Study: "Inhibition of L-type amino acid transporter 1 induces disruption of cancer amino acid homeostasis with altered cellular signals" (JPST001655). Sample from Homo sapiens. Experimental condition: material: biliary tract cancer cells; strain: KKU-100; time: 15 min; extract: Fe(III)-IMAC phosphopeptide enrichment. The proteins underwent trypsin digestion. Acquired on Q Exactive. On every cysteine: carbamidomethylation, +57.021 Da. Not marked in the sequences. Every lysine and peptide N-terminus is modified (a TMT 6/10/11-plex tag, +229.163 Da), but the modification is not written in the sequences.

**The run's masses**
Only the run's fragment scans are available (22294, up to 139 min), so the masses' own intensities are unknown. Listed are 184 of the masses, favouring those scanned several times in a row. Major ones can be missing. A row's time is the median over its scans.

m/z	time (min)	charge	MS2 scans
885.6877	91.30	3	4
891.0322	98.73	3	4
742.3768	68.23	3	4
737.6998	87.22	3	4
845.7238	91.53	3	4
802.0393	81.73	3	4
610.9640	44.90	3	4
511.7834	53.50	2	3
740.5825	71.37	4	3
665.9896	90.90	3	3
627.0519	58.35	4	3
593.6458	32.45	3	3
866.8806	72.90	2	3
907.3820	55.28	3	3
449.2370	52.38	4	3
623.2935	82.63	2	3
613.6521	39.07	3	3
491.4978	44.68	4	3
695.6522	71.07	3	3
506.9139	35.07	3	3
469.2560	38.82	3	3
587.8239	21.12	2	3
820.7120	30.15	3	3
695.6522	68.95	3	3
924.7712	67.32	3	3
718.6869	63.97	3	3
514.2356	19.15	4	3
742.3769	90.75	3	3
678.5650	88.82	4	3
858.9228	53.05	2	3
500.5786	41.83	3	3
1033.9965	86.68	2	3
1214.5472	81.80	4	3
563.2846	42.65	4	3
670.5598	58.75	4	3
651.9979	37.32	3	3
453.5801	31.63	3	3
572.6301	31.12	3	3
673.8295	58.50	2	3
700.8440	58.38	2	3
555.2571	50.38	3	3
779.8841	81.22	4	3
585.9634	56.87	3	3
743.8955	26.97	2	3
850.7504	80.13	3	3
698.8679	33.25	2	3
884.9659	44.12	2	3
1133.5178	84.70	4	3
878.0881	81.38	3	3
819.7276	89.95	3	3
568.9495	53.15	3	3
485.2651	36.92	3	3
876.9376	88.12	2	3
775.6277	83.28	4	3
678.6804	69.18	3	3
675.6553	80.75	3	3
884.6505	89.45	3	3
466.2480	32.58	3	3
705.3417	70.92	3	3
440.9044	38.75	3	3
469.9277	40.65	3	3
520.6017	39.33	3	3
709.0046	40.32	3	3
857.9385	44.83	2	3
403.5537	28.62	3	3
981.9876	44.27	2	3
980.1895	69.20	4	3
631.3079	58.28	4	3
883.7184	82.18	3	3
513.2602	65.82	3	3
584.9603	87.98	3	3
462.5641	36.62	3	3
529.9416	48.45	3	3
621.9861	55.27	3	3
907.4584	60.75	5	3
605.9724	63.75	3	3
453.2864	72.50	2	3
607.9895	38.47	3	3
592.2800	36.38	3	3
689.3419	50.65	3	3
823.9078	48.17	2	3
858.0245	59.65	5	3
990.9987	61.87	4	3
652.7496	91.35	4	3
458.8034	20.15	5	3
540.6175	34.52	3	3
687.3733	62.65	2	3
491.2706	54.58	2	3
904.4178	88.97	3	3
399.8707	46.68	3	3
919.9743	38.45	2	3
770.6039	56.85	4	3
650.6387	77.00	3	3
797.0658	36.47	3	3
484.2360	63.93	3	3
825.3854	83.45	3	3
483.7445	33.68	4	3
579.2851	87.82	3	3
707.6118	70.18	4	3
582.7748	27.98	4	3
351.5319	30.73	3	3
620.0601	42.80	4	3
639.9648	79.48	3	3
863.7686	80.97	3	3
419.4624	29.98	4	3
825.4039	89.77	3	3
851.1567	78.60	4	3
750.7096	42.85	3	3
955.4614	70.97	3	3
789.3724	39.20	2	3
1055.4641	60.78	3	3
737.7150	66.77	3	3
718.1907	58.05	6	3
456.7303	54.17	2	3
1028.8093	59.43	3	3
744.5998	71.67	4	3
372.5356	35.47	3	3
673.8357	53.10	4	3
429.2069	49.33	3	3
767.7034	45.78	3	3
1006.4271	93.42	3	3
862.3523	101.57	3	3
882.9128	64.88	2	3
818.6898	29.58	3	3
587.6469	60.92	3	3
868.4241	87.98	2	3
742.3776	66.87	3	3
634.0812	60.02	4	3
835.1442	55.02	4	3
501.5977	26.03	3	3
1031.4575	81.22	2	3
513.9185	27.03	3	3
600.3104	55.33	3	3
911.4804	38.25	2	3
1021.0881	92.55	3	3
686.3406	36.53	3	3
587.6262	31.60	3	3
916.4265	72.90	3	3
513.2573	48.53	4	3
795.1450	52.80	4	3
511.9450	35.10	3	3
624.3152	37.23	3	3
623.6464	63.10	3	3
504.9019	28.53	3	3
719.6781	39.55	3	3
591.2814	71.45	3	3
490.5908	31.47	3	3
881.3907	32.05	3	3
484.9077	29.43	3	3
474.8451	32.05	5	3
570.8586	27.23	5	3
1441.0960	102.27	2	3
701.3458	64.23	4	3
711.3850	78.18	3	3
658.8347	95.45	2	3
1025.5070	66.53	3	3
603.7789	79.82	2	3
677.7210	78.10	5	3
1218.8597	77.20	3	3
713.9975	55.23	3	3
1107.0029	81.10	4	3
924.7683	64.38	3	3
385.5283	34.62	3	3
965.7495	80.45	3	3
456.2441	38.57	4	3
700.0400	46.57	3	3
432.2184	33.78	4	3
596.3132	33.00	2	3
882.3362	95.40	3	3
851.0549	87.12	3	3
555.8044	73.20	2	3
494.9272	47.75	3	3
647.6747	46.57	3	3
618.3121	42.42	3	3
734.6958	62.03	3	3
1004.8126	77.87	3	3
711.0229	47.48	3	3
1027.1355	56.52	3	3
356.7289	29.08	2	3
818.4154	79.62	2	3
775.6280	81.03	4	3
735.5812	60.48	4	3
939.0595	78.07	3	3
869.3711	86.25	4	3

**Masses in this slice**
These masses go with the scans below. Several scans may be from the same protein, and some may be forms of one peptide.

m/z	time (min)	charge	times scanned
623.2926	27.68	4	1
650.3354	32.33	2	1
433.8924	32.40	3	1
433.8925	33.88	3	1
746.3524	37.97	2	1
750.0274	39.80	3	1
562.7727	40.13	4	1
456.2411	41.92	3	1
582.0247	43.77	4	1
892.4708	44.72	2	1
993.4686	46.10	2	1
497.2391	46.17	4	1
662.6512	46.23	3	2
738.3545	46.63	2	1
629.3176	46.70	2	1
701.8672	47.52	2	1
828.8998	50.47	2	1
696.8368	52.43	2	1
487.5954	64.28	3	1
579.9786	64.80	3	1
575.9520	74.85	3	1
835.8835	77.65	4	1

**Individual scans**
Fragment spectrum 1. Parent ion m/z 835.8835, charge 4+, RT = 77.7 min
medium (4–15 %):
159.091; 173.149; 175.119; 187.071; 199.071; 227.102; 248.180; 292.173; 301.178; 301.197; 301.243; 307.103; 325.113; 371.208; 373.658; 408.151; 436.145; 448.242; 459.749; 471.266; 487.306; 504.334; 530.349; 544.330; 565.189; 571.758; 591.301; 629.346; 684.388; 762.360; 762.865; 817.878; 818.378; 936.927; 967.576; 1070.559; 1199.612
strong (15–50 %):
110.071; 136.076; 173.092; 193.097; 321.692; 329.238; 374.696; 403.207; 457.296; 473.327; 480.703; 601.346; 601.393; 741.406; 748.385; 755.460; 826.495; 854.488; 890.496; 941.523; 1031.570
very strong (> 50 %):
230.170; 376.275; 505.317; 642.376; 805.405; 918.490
Candidate: VQSGM(ox)GLILQGY(ph)ES(ph)GSEEEGEIHEK 0.35; VQSGM(ox)GLILQGYES(ph)GS(ph)EEEGEIHEK 0.35; VQSGM(ox)GLILQGY(ph)ESGS(ph)EEEGEIHEK 0.25
Protein: Serine/threonine-protein kinase PRP4 homolog (PRP4K, Q13523)
Peak assignments, taking the likeliest candidate:
y1 376.28
y2 505.32
y3 642.38
y3++ 321.69
y4 755.46
y6 941.52
y6++ 471.27
y7 1070.56
y8 1199.61
b1 329.24
b2 457.30
b3 544.33
b4 601.35
b5 748.39
b6 805.41
b7 918.49
b8 1031.57
y2-H2O 487.31
y8-H2O++ 591.30
b5-CH4SO 684.39
b6-CH4SO 741.41
b7-CH4SO 854.49
b8-CH4SO 967.58
a1 301.24
a7 890.50
int EG 187.07
Imm-H 110.07
Imm-Y 136.08
intact tag 230.17

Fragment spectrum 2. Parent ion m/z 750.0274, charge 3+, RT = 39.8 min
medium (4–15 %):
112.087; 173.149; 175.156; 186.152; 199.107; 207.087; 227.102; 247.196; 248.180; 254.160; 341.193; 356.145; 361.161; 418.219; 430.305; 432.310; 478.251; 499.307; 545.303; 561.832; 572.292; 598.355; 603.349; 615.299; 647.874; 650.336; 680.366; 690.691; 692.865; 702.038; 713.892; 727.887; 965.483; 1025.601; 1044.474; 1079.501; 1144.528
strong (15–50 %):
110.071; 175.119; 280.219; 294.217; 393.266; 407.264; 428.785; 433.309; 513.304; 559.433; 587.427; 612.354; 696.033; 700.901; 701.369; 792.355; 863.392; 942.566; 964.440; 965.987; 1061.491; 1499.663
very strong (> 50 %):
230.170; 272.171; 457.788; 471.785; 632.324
Candidate: KPEEM(ox)PTACPGHS(ph)PR 0.99
Protein: SWI/SNF-related matrix-associated actin-dependent regulator of chromatin subfamily A-like protein 1 (SMARCAL1, Q9NZC9)
Peak assignments:
y1 175.12
y2 272.17
b1 587.43
b1++ 294.22
b3++ 407.26
b4 942.57
b4++ 471.79
b5++ 545.30
y2-H2O 254.16
y3-H3PO4 341.19
y4-H3PO4 478.25
y6-H3PO4 632.32
y7-H3PO4 792.36
y8-H3PO4 863.39
y9-H3PO4 964.44
y10-H3PO4 1061.49
b5-CH4SO 1025.60
a1 559.43
int PT 199.11
int PE 227.10
int PEE 356.15
Imm-H 110.07
Imm-R-NH3 112.09
intact tag 230.17

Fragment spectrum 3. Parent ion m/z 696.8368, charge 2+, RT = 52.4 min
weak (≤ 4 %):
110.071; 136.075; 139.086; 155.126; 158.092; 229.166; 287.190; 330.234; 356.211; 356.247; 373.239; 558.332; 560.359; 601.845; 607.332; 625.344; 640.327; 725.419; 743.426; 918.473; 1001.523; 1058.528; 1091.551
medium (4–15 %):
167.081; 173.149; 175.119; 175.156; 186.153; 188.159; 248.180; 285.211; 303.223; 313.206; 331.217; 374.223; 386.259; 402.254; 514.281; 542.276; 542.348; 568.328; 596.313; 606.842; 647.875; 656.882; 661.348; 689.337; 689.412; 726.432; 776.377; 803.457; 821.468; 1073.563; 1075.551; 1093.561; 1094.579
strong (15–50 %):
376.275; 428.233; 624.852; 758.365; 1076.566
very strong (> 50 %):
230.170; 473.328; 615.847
Candidate: M(ox)DNFS(ph)PK 0.99
Protein: E3 ubiquitin-protein ligase Topors (TOPORS, Q9NS56)
Peak assignments:
y1 376.28
y2 473.33
y3 640.33
y3-H3PO4 542.35
y4-H3PO4 689.41
y5-H3PO4 803.46
y6-H3PO4 918.47
b2-CH4SO 428.23
b3-CH4SO 542.28
intact tag 230.17

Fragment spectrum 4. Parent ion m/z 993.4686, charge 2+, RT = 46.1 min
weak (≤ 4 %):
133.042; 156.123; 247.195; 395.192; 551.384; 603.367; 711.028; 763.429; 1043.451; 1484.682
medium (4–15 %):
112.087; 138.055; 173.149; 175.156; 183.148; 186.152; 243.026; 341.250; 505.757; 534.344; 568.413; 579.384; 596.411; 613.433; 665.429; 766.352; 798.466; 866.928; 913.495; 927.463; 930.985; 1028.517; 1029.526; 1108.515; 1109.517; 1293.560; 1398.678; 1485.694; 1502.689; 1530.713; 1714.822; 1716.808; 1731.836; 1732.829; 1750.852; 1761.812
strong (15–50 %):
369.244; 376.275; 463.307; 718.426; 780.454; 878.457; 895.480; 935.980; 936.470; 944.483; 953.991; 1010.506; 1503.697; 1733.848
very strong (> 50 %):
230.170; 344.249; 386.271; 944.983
Candidate: RPIS(ph)DDDCPSASK 0.90
Protein: E3 ubiquitin-protein ligase UHRF2 (UHRF2, Q96PU4)
Peak assignments:
y1 376.28
y2 463.31
y3 534.34
y5 718.43
y6 878.46
y8 1108.52
b1 386.27
b3 596.41
y4-H2O 603.37
y12-H3PO4 1502.69
b3-NH3 579.38
b4-H3PO4 665.43
b5-H3PO4 780.45
b6-H3PO4 895.48
b7-H3PO4 1010.51
b7-H3PO4++ 505.76
a3 568.41
precursor-H3PO4++ 944.48
Imm-R-NH3 112.09
Imm-C(cam) 133.04
intact tag 230.17
y8 13C 1109.52

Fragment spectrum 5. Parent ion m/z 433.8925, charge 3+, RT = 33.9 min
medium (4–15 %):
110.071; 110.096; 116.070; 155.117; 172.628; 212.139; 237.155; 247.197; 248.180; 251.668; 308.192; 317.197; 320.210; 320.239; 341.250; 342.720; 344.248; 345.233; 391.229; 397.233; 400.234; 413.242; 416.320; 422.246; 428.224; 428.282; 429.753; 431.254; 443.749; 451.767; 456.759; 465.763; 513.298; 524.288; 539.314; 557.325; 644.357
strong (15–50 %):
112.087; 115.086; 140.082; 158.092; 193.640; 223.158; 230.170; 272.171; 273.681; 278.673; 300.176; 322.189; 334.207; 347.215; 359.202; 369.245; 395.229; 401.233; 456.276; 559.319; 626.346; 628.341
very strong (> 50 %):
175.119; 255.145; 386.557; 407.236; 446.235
Candidate: RSTS(ph)LSSPR 0.70; RST(ph)SLSSPR 0.25
Protein: E3 ubiquitin-protein ligase Topors (TOPORS, Q9NS56)
Peak assignments, taking the likeliest candidate:
y1 175.12
y2 272.17
y3 359.20
y4 446.24
y5 559.32
b1++ 193.64
b2++ 237.16
y1-NH3 158.09
y2-NH3 255.15
y4-H2O 428.22
y6-H3PO4 628.34
b2-NH3 456.28
b3-NH3 557.33
b3-H2O++ 278.67
b4-H3PO4++ 322.19
b6-H3PO4++ 422.25
b7-H3PO4++ 465.76
precursor-H3PO4+++ 401.23
Imm-R-NH3 112.09
intact tag 230.17

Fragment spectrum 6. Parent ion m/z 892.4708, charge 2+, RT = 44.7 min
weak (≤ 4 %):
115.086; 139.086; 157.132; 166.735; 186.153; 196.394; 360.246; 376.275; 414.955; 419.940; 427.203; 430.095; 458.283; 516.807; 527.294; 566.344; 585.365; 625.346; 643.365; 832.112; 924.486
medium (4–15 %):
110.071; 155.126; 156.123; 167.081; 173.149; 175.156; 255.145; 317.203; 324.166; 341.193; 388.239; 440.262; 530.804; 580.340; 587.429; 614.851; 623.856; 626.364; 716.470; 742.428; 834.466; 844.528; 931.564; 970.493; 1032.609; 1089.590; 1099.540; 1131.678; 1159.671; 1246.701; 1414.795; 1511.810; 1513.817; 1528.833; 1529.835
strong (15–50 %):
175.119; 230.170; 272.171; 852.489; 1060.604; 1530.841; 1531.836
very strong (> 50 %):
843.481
Candidate: KEQSEVSVS(ph)PR 0.99
Protein: Arginine/serine-rich coiled-coil protein 2 (RSRC2, Q7L4I2)
Peak assignments:
y1 175.12
y2 272.17
b1 587.43
b2 716.47
b3 844.53
b4 931.56
b5 1060.60
b5++ 530.80
b6 1159.67
b6++ 580.34
b7 1246.70
b7++ 623.86
y2-NH3 255.15
y3-H3PO4 341.19
y4-H3PO4 440.26
y5-H3PO4 527.29
y6-H3PO4 626.36
y9-H3PO4 970.49
y10-H3PO4 1099.54
b7-H2O++ 614.85
b9-H3PO4 1414.80
a5 1032.61
a6 1131.68
precursor-H3PO4++ 843.48
intact tag 230.17

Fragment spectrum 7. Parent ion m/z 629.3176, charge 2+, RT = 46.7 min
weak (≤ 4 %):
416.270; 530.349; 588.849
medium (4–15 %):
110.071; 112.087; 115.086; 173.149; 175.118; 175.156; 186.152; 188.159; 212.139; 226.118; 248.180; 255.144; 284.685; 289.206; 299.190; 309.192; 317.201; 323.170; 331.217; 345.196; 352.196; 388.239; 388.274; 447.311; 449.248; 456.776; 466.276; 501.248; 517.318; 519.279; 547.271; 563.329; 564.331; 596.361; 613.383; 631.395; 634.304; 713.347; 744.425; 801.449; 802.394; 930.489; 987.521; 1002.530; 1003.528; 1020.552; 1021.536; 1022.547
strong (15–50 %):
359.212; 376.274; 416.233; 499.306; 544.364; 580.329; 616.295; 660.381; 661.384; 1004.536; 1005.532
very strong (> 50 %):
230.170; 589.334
Candidate: EGMS(ph)PAK 0.99
Protein: Serine/threonine-protein kinase PRP4 homolog (PRP4K, Q13523)
Peak assignments:
y1 376.27
y2 447.31
y3 544.36
b1 359.21
b2 416.23
b3 547.27
y4-H3PO4 613.38
y5-H3PO4 744.43
y6-H3PO4 801.45
b4-H3PO4 616.30
b5-H3PO4 713.35
a1 331.22
a2 388.24
a3 519.28
precursor-H3PO4++ 580.33
intact tag 230.17

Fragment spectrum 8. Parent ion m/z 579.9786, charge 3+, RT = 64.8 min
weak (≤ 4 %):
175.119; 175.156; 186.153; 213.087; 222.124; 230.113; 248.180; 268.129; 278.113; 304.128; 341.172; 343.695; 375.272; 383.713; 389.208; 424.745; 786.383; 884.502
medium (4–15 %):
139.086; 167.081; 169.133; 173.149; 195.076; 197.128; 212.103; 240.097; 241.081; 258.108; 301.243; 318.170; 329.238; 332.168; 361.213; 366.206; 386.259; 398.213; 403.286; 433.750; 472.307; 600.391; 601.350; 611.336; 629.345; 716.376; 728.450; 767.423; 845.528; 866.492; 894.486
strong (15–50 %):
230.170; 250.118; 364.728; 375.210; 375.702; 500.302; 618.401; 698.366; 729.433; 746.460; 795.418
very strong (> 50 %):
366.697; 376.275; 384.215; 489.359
Candidate: VGNES(ph)PVQELK 0.99
Protein: WD repeat-containing protein 44 (WDR44, Q5JSH3)
Peak assignments:
y1 376.28
y2 489.36
y3 618.40
y4 746.46
y5 845.53
b1 329.24
b2 386.26
b3 500.30
b4 629.35
y3-H2O 600.39
y4-H2O 728.45
y4-NH3 729.43
y4-H2O++ 364.73
b4-H2O 611.34
b5-H3PO4 698.37
b6-H3PO4 795.42
b7-H3PO4 894.49
a1 301.24
a3 472.31
a4 601.35
int PV-CO 169.13
int PV 197.13
int QE-CO 230.11
int QE-H2O 240.10
int QE 258.11
intact tag 230.17

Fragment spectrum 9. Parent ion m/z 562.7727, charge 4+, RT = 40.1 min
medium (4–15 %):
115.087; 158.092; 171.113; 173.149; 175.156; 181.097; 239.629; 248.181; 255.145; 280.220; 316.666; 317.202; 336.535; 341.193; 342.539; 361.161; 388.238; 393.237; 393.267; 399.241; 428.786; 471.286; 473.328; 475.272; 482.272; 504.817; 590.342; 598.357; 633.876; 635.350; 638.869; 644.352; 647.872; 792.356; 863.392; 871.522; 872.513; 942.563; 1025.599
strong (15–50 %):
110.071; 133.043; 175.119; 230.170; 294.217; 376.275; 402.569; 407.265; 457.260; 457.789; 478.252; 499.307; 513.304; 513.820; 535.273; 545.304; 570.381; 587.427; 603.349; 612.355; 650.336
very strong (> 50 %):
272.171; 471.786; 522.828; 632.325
Same neutral mass as scan 2, at another charge and at about the same time. The peaks in common include scan 2's b1, b1++, b3++, b4, b4++, b5++, y1 and y2.
Candidate: KPEEM(ox)PTACPGHS(ph)PR 0.99
Protein: SWI/SNF-related matrix-associated actin-dependent regulator of chromatin subfamily A-like protein 1 (SMARCAL1, Q9NZC9)
Peak assignments:
y1 175.12
y2 272.17
b1 587.43
b1++ 294.22
b3++ 407.27
b4 942.56
b4++ 471.79
b5++ 545.30
b7++ 644.35
y1-NH3 158.09
y2-NH3 255.15
y3-H3PO4 341.19
y4-H3PO4 478.25
y4-H3PO4++ 239.63
y5-H3PO4 535.27
y6-H3PO4 632.33
y6-H3PO4++ 316.67
y7-H3PO4 792.36
y8-H3PO4 863.39
b5-CH4SO 1025.60
b7-H2O++ 635.35
Imm-H 110.07
Imm-C(cam) 133.04
intact tag 230.17

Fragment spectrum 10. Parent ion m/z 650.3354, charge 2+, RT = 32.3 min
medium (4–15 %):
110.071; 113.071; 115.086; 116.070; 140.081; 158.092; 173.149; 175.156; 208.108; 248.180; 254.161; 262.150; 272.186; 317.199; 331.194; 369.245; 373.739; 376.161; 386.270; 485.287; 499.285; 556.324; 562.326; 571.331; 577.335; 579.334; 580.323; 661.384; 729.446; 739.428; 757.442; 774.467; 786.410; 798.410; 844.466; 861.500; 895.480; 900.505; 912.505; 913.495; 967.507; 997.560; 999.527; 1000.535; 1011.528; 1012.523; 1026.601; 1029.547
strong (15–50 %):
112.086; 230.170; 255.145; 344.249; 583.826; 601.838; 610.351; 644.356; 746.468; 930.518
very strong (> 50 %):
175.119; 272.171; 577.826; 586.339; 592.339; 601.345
Candidate: RSTSLSS(ph)PR 0.99
Protein: E3 ubiquitin-protein ligase Topors (TOPORS, Q9NS56)
Peak assignments:
y1 175.12
y2 272.17
b1 386.27
b4 661.38
b4++ 331.19
b5 774.47
b6 861.50
y1-NH3 158.09
y2-H2O 254.16
y2-NH3 255.15
b4-NH3 644.36
b5-NH3 757.44
b6-NH3 844.47
b7-H3PO4 930.52
a5 746.47
precursor-H3PO4++ 601.35
Imm-R-NH3 112.09
intact tag 230.17

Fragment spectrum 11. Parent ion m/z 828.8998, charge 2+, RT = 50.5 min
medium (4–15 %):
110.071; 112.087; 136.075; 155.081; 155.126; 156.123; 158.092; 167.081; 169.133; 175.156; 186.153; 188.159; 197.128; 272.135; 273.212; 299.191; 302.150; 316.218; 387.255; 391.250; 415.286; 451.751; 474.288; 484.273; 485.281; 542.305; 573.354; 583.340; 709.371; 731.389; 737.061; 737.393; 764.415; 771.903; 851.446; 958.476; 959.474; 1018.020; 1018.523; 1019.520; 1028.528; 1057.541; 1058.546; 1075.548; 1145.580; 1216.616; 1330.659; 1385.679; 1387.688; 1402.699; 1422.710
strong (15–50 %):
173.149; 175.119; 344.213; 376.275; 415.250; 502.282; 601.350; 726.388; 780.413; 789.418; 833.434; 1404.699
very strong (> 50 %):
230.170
Candidate: NASVYS(ph)PSGPVNR 0.98
Protein: E3 ubiquitin-protein ligase Topors (TOPORS, Q9NS56)
Peak assignments:
y1 175.12
y4 485.28
y5 542.31
y7 726.39
b1 344.21
b2 415.25
b3 502.28
b4 601.35
b5 764.42
y1-NH3 158.09
y2-NH3 272.14
y9-H3PO4 958.48
y10-H3PO4 1057.54
b3-H2O 484.27
b4-H2O 583.34
b6-H3PO4 833.43
a1 316.22
a2 387.26
a3 474.29
a4 573.35
Imm-R-NH3 112.09
Imm-Y 136.08
intact tag 230.17
y10-H3PO4 13C 1058.55

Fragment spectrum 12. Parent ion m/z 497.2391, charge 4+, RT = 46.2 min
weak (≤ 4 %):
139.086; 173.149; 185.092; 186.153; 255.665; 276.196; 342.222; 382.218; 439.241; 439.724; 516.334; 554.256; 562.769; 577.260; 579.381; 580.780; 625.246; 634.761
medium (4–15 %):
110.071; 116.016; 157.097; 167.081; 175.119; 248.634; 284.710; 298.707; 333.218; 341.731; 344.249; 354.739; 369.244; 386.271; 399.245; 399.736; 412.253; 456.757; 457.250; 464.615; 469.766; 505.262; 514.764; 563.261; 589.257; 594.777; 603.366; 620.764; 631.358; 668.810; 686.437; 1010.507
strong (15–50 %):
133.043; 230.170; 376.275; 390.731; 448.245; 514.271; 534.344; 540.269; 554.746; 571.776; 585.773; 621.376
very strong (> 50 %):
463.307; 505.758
The same neutral mass as scan 4, at another charge and at about the same time. Shared peaks include scan 4's b1, y1, y2 and y3.
Candidate: RPIS(ph)DDDCPSASK 0.99
Protein: E3 ubiquitin-protein ligase UHRF2 (UHRF2, Q96PU4)
Peak assignments:
y1 376.28
y2 463.31
y3 534.34
y4 621.38
b1 386.27
b3++ 298.71
b5++ 439.72
b7++ 554.75
b8++ 634.76
y3-H2O 516.33
y4-H2O 603.37
b3-NH3 579.38
b4-H3PO4++ 333.22
b5-H3PO4++ 390.73
b6-H3PO4++ 448.25
b7-H3PO4 1010.51
b7-H3PO4++ 505.76
b8-H3PO4++ 585.77
int PS-CO 157.10
int PS-H2O 167.08
int PS 185.09
Imm-C(cam) 133.04
intact tag 230.17

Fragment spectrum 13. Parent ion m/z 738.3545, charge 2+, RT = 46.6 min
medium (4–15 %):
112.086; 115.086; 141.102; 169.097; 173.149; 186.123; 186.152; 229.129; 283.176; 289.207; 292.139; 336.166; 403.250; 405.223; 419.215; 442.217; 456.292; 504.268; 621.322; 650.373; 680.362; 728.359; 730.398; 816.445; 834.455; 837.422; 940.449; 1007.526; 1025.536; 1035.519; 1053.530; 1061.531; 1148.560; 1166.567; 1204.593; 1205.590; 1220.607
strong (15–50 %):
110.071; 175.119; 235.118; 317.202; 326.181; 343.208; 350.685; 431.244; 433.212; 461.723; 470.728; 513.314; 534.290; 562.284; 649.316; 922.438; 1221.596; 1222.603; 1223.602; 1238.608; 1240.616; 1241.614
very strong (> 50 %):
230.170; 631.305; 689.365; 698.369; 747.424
Candidate: SNMS(ph)PHGLPAR 0.99
Protein: Metastasis-associated protein MTA1 (MTA1, Q13330)
Peak assignments:
y1 175.12
y3 343.21
y4 456.29
y5 513.31
y6 650.37
y7 747.42
b1 317.20
b2 431.24
b3 562.28
y2-NH3 229.13
y3-NH3 326.18
y7-NH3 730.40
y8-H3PO4 816.45
y10-H3PO4 1061.53
b4-H3PO4 631.31
b5-H3PO4 728.36
b6-H3PO4++ 433.21
b7-H3PO4 922.44
b7-H3PO4++ 461.72
b8-H3PO4 1035.52
a1 289.21
a2 403.25
a3 534.29
precursor-H3PO4++ 689.37
int PA-CO 141.10
int PA 169.10
int PH 235.12
int PHG 292.14
int PHGL 405.22
Imm-H 110.07
Imm-R-NH3 112.09
intact tag 230.17

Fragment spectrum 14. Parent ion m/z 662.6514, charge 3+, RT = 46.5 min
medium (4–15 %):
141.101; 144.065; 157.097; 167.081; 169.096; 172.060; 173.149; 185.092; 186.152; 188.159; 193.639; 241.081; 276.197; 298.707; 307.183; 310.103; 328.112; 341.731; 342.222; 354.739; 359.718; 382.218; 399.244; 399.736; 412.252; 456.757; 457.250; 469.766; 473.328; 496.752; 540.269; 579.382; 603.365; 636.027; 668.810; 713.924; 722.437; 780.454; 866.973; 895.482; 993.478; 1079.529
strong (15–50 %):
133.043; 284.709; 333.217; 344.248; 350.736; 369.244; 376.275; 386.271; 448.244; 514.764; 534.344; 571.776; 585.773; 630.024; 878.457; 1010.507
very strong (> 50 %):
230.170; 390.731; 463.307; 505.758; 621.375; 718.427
Same neutral mass as scan 12, at another charge and at about the same time. The peaks in common include scan 12's b1, b3++, y1, y2, y3 and y4.
Candidate: RPIS(ph)DDDCPSASK 0.99
Protein: E3 ubiquitin-protein ligase UHRF2 (UHRF2, Q96PU4)
Peak assignments:
y1 376.28
y2 463.31
y3 534.34
y4 621.38
y5 718.43
y5++ 359.72
y6 878.46
b1 386.27
b1++ 193.64
b3++ 298.71
y4-H2O 603.37
b3-NH3 579.38
b4-H3PO4++ 333.22
b5-H3PO4 780.45
b5-H3PO4++ 390.73
b6-H3PO4 895.48
b6-H3PO4++ 448.24
b7-H3PO4 1010.51
b7-H3PO4++ 505.76
b8-H3PO4++ 585.77
int PS-CO 157.10
int PS-H2O 167.08
int PS 185.09
Imm-C(cam) 133.04
intact tag 230.17

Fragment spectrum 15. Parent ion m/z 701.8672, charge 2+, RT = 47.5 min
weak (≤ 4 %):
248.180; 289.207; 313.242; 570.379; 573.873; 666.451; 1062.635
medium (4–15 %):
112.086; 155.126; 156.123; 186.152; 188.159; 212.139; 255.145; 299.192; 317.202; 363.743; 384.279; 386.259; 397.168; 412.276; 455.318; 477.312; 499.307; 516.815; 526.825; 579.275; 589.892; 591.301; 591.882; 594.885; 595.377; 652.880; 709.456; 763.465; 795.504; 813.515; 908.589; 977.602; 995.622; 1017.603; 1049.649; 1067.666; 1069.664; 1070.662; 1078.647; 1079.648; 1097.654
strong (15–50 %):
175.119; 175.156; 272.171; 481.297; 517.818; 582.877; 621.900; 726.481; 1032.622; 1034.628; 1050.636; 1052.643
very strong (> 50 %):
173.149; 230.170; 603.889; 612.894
Candidate: S(ph)LS(ph)PKPR 0.99
Protein: Serine/threonine-protein kinase PRP4 homolog (PRP4K, Q13523)
Peak assignments:
y1 175.12
y2 272.17
y4 726.48
y4++ 363.74
b1 397.17
y2-NH3 255.15
y4-NH3 709.46
y5-H3PO4 795.50
y6-H3PO4 908.59
b2-H3PO4 412.28
b3-H3PO4 579.28
precursor-H3PO4++ 652.88
Imm-R-NH3 112.09
intact tag 230.17

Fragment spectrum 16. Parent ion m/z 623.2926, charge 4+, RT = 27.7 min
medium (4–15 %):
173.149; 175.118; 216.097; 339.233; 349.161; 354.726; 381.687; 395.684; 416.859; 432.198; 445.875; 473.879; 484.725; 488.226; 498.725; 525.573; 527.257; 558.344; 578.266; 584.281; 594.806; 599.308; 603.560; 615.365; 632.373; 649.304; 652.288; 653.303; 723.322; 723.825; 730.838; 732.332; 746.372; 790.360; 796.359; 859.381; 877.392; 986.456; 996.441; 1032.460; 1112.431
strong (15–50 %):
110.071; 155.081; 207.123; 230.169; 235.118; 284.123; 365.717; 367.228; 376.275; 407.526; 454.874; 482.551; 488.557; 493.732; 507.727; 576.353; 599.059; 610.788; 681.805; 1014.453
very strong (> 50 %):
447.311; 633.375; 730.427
Candidate: HCGS(ph)HSHPHNTQAPGEAK 0.95
Protein: Hippocampus abundant transcript 1 protein (MFSD14A, Q96MC6)
Peak assignments:
y1 376.28
y2 447.31
y3 576.35
y4 633.38
y5 730.43
y5++ 365.72
b1 367.23
b2 527.26
b3 584.28
b7 1112.43
y3-H2O 558.34
y4-H2O 615.37
b4-H3PO4 653.30
b5-H3PO4 790.36
b5-H3PO4++ 395.68
b6-H3PO4 877.39
b7-H3PO4 1014.45
b7-H3PO4++ 507.73
b10-H3PO4++ 681.81
b11-H3PO4++ 732.33
b12-H3PO4++ 796.36
a1 339.23
int PG 155.08
int HP-CO 207.12
int NT 216.10
int HP 235.12
int PGE 284.12
int PHN 349.16
int PHNTQ 578.27
int PHNTQA 649.30
Imm-H 110.07
intact tag 230.17

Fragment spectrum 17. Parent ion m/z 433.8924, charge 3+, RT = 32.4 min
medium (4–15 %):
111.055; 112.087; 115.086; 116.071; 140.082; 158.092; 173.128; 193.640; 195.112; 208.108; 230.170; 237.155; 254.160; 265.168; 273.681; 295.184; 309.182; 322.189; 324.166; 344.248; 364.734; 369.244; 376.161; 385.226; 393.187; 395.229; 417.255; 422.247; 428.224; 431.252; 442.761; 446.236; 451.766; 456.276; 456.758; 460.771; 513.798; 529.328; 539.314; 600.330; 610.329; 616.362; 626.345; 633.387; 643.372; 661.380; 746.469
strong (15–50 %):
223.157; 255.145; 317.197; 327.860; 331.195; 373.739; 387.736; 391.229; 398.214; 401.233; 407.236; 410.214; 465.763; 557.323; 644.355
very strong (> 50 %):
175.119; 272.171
The same neutral mass as scan 10, in a different charge state and at about the same time. The peaks in common include that scan's b4, b4++, y1 and y2.
Candidate: RSTSLSS(ph)PR 0.95
Protein: E3 ubiquitin-protein ligase Topors (TOPORS, Q9NS56)
Peak assignments:
y1 175.12
y2 272.17
b1++ 193.64
b2++ 237.16
b4 661.38
b4++ 331.20
b5++ 387.74
b6++ 431.25
y1-NH3 158.09
y2-H2O 254.16
y2-NH3 255.15
b2-NH3 456.28
b3-NH3 557.32
b4-H2O 643.37
b4-NH3 644.36
b4-H2O++ 322.19
b6-H2O++ 422.25
b7-H3PO4++ 465.76
a4 633.39
precursor-H3PO4+++ 401.23
Imm-R-NH3 112.09
intact tag 230.17

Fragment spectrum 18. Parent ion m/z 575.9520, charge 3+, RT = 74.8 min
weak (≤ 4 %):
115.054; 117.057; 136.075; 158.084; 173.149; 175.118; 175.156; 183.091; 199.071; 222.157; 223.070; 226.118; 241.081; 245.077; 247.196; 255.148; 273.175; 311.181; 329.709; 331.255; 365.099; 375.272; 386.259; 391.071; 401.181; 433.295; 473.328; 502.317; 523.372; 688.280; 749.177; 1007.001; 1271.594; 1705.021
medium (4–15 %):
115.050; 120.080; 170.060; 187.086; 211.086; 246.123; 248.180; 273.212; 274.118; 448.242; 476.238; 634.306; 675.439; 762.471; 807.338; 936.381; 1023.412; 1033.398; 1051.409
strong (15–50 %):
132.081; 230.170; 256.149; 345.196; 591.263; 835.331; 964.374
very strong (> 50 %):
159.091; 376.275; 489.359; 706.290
Candidate: DMDDEESWIK 0.99
Protein: Spectrin alpha chain, non-erythrocytic 1 (SPTAN1, Q13813)
Peak assignments:
y1 376.28
y2 489.36
y3 675.44
y4 762.47
b1 345.20
b2 476.24
b3 591.26
b4 706.29
b5 835.33
b6 964.37
b7 1051.41
y3-NH3++ 329.71
b4-H2O 688.28
b7-H2O 1033.40
a2 448.24
a5 807.34
a6 936.38
a7 1023.41
int DE 245.08
int SW-CO 246.12
int SW 274.12
Imm-W 159.09
intact tag 230.17

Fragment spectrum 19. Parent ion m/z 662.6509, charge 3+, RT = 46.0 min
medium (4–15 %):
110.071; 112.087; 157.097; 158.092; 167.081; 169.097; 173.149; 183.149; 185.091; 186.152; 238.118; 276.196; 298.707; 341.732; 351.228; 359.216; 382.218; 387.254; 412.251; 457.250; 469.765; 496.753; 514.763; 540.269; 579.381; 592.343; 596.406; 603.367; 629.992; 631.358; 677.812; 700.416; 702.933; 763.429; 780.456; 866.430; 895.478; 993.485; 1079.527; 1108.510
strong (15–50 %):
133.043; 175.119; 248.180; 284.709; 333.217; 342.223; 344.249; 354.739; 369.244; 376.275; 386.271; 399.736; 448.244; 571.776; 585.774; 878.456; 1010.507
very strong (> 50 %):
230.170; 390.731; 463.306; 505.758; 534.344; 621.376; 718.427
The same precursor as scan 14. Recurring here: that scan's b1, b3++, y1, y2, y3, y4, y5 and y6.
Candidate: RPIS(ph)DDDCPSASK 0.99
Protein: E3 ubiquitin-protein ligase UHRF2 (UHRF2, Q96PU4)
Peak assignments:
y1 376.28
y2 463.31
y3 534.34
y4 621.38
y5 718.43
y6 878.46
y7 993.49
y8 1108.51
b1 386.27
b3 596.41
b3++ 298.71
y4-H2O 603.37
y5-H2O 700.42
b3-NH3 579.38
b4-H3PO4++ 333.22
b5-H3PO4 780.46
b5-H3PO4++ 390.73
b6-H3PO4 895.48
b6-H3PO4++ 448.24
b7-H3PO4 1010.51
b7-H3PO4++ 505.76
b8-H3PO4++ 585.77
b10-H3PO4++ 677.81
precursor-H3PO4+++ 629.99
int PS-CO 157.10
int PS-H2O 167.08
int PS 185.09
Imm-R-NH3 112.09
Imm-C(cam) 133.04
intact tag 230.17

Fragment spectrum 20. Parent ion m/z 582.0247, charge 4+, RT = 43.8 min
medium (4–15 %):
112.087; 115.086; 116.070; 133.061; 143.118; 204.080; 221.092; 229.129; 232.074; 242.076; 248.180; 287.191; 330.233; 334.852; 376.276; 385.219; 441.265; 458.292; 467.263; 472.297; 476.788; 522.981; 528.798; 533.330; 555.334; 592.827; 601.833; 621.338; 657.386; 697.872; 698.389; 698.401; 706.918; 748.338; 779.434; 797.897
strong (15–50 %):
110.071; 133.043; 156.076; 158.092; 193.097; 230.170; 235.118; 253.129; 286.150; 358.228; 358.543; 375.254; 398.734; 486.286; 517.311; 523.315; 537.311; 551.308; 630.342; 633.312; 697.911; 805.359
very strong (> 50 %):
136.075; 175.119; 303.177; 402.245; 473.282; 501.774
Candidate: GAQPGRHS(ph)VTGYGDCAVGAR 0.98
Protein: LIM domain-containing protein ajuba (AJUBA, Q96IF1)
Peak assignments:
y1 175.12
y3 303.18
y4 402.25
y5 473.28
y6 633.31
y7 748.34
y8 805.36
b1 287.19
b2 358.23
b3 486.29
b6++ 398.73
b7++ 467.26
y1-NH3 158.09
y2-NH3 229.13
y3-NH3 286.15
y4-NH3 385.22
b6-NH3 779.43
b8-H3PO4++ 501.77
b9-H3PO4++ 551.31
b10-H3PO4++ 601.83
b11-H3PO4++ 630.34
b14-H3PO4++ 797.90
a2 330.23
a3 458.29
int GY-CO 193.10
int CA-CO 204.08
int GY 221.09
int CA 232.07
Imm-H 110.07
Imm-R-NH3 112.09
Imm-C(cam) 133.04
Imm-Y 136.08
intact tag 230.17

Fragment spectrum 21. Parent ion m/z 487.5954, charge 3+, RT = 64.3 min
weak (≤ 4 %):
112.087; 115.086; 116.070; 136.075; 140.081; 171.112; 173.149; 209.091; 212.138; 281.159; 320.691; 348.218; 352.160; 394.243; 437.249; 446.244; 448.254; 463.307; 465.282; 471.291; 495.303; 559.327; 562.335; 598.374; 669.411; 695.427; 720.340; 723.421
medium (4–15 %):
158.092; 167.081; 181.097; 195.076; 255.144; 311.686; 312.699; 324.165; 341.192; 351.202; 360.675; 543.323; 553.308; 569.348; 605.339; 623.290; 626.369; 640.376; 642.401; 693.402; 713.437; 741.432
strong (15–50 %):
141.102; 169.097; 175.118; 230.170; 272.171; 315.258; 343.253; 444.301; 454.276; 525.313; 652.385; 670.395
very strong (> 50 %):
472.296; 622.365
Candidate: LEPTAPALS(ph)PR 0.99
Protein: LIM domain-containing protein ajuba (AJUBA, Q96IF1)
Peak assignments:
y1 175.12
y2 272.17
y5 623.29
y6 720.34
y6++ 360.68
b1 343.25
b2 472.30
b3 569.35
b4 670.40
b5 741.43
y1-NH3 158.09
y2-NH3 255.14
y3-H3PO4 341.19
y4-H3PO4 454.28
y5-H3PO4 525.31
y6-H3PO4 622.37
y6-H3PO4++ 311.69
y6-NH3++ 352.16
y7-H3PO4 693.40
b4-H2O 652.39
b5-H2O 723.42
a1 315.26
a2 444.30
a4 642.40
a5 713.44
int AP-CO 141.10
int AP 169.10
Imm-R-NH3 112.09
intact tag 230.17

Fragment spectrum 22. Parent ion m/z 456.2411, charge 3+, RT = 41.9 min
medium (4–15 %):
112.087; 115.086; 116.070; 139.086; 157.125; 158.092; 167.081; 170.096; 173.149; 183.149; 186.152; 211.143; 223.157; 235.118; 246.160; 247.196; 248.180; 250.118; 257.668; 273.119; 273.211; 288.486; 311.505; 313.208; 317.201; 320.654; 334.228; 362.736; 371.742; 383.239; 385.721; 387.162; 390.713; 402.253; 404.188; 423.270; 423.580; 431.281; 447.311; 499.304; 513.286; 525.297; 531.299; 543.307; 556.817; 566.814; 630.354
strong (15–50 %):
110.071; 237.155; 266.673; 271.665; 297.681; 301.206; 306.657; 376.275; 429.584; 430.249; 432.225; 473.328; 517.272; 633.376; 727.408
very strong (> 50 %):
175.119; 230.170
Candidate: SRS(ph)PLLNDR 0.98
Protein: Serine/threonine-protein kinase PRP4 homolog (PRP4K, Q13523)
Peak assignments:
y1 175.12
y3 404.19
y4 517.27
y5 630.35
y6 727.41
b1 317.20
b2++ 237.16
b3++ 320.65
y1-NH3 158.09
y2-NH3 273.12
y3-NH3 387.16
b3-H3PO4++ 271.67
precursor-H3PO4+++ 423.58
Imm-R-NH3 112.09
intact tag 230.17

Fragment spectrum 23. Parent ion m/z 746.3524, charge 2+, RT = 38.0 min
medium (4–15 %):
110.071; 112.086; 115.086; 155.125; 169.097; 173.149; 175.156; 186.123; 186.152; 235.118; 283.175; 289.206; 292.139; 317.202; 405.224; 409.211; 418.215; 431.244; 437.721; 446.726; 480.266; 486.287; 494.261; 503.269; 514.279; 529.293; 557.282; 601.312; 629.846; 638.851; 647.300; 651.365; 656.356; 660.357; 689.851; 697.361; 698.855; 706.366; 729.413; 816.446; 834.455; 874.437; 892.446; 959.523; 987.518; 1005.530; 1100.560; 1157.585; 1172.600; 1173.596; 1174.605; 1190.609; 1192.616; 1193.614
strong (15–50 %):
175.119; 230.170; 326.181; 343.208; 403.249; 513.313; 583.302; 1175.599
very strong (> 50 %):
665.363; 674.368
Relative to scan 13, the neutral mass is about 16.00 Da heavier. Shared peaks include scan 13's b1, b2, y1, y3 and y5.
Candidate: SNM(ox)S(ph)PHGLPAR 0.99
Protein: Metastasis-associated protein MTA1 (MTA1, Q13330)
Peak assignments:
y1 175.12
y3 343.21
y5 513.31
b1 317.20
b2 431.24
y3-NH3 326.18
y8-H3PO4 816.45
b3-CH4SO 514.28
b4-H3PO4 647.30
a1 289.21
a2 403.25
precursor-H3PO4++ 697.36
int PHG 292.14
int PHGL 405.22
Imm-H 110.07
Imm-R-NH3 112.09
intact tag 230.17

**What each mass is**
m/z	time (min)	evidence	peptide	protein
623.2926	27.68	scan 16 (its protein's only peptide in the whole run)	HCGS(ph)HSHPHNTQAPGEAK	MFSD14A (rests on one peptide)
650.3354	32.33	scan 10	RSTSLSS(ph)PR	TOPORS
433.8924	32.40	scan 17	RSTSLSS(ph)PR	TOPORS
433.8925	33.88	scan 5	RSTS(ph)LSSPR (site uncertain)	TOPORS
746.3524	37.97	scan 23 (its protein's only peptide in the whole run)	SNM(ox)S(ph)PHGLPAR	MTA1 (rests on one peptide)
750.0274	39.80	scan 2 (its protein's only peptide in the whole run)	KPEEM(ox)PTACPGHS(ph)PR	SMARCAL1 (rests on one peptide)
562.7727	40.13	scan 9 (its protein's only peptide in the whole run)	KPEEM(ox)PTACPGHS(ph)PR	SMARCAL1 (rests on one peptide)
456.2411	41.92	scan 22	SRS(ph)PLLNDR	PRP4K
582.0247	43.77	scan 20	GAQPGRHS(ph)VTGYGDCAVGAR	AJUBA
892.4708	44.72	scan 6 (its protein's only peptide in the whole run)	KEQSEVSVS(ph)PR	RSRC2 (rests on one peptide)
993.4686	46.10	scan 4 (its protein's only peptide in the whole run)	RPIS(ph)DDDCPSASK	UHRF2 (rests on one peptide)
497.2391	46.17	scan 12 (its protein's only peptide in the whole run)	RPIS(ph)DDDCPSASK	UHRF2 (rests on one peptide)
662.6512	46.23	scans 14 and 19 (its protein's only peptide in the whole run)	RPIS(ph)DDDCPSASK	UHRF2 (rests on one peptide)
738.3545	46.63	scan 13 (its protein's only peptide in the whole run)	SNMS(ph)PHGLPAR	MTA1 (rests on one peptide)
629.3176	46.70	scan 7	EGMS(ph)PAK	PRP4K
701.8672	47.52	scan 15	S(ph)LS(ph)PKPR	PRP4K
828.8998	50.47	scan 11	NASVYS(ph)PSGPVNR	TOPORS
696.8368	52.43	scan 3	M(ox)DNFS(ph)PK	TOPORS
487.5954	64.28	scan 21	LEPTAPALS(ph)PR	AJUBA
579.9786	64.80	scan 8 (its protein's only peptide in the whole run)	VGNES(ph)PVQELK	WDR44 (rests on one peptide)
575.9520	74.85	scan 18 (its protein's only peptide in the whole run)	DMDDEESWIK	SPTAN1 (rests on one peptide)
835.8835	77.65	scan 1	VQSGM(ox)GLILQGY(ph)ES(ph)GSEEEGEIHEK (site uncertain)	PRP4K

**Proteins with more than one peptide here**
- Scans 1, 7, 15 and 22: 4 peptides of Serine/threonine-protein kinase PRP4 homolog (PRP4K, Q13523). These scans cover residues 90-96, 129-153, 354-360 and 366-374 of its 1007 residues.
- Scans 3, 5, 10, 11 and 17: 3 peptides of E3 ubiquitin-protein ligase Topors (TOPORS, Q9NS56). These scans cover residues 77-83, 189-201 and 564-572 of its 1045 residues.
- Scans 20 and 21: 2 peptides of LIM domain-containing protein ajuba (AJUBA, Q96IF1). These scans cover residues 111-121 and 256-275 of its 538 residues.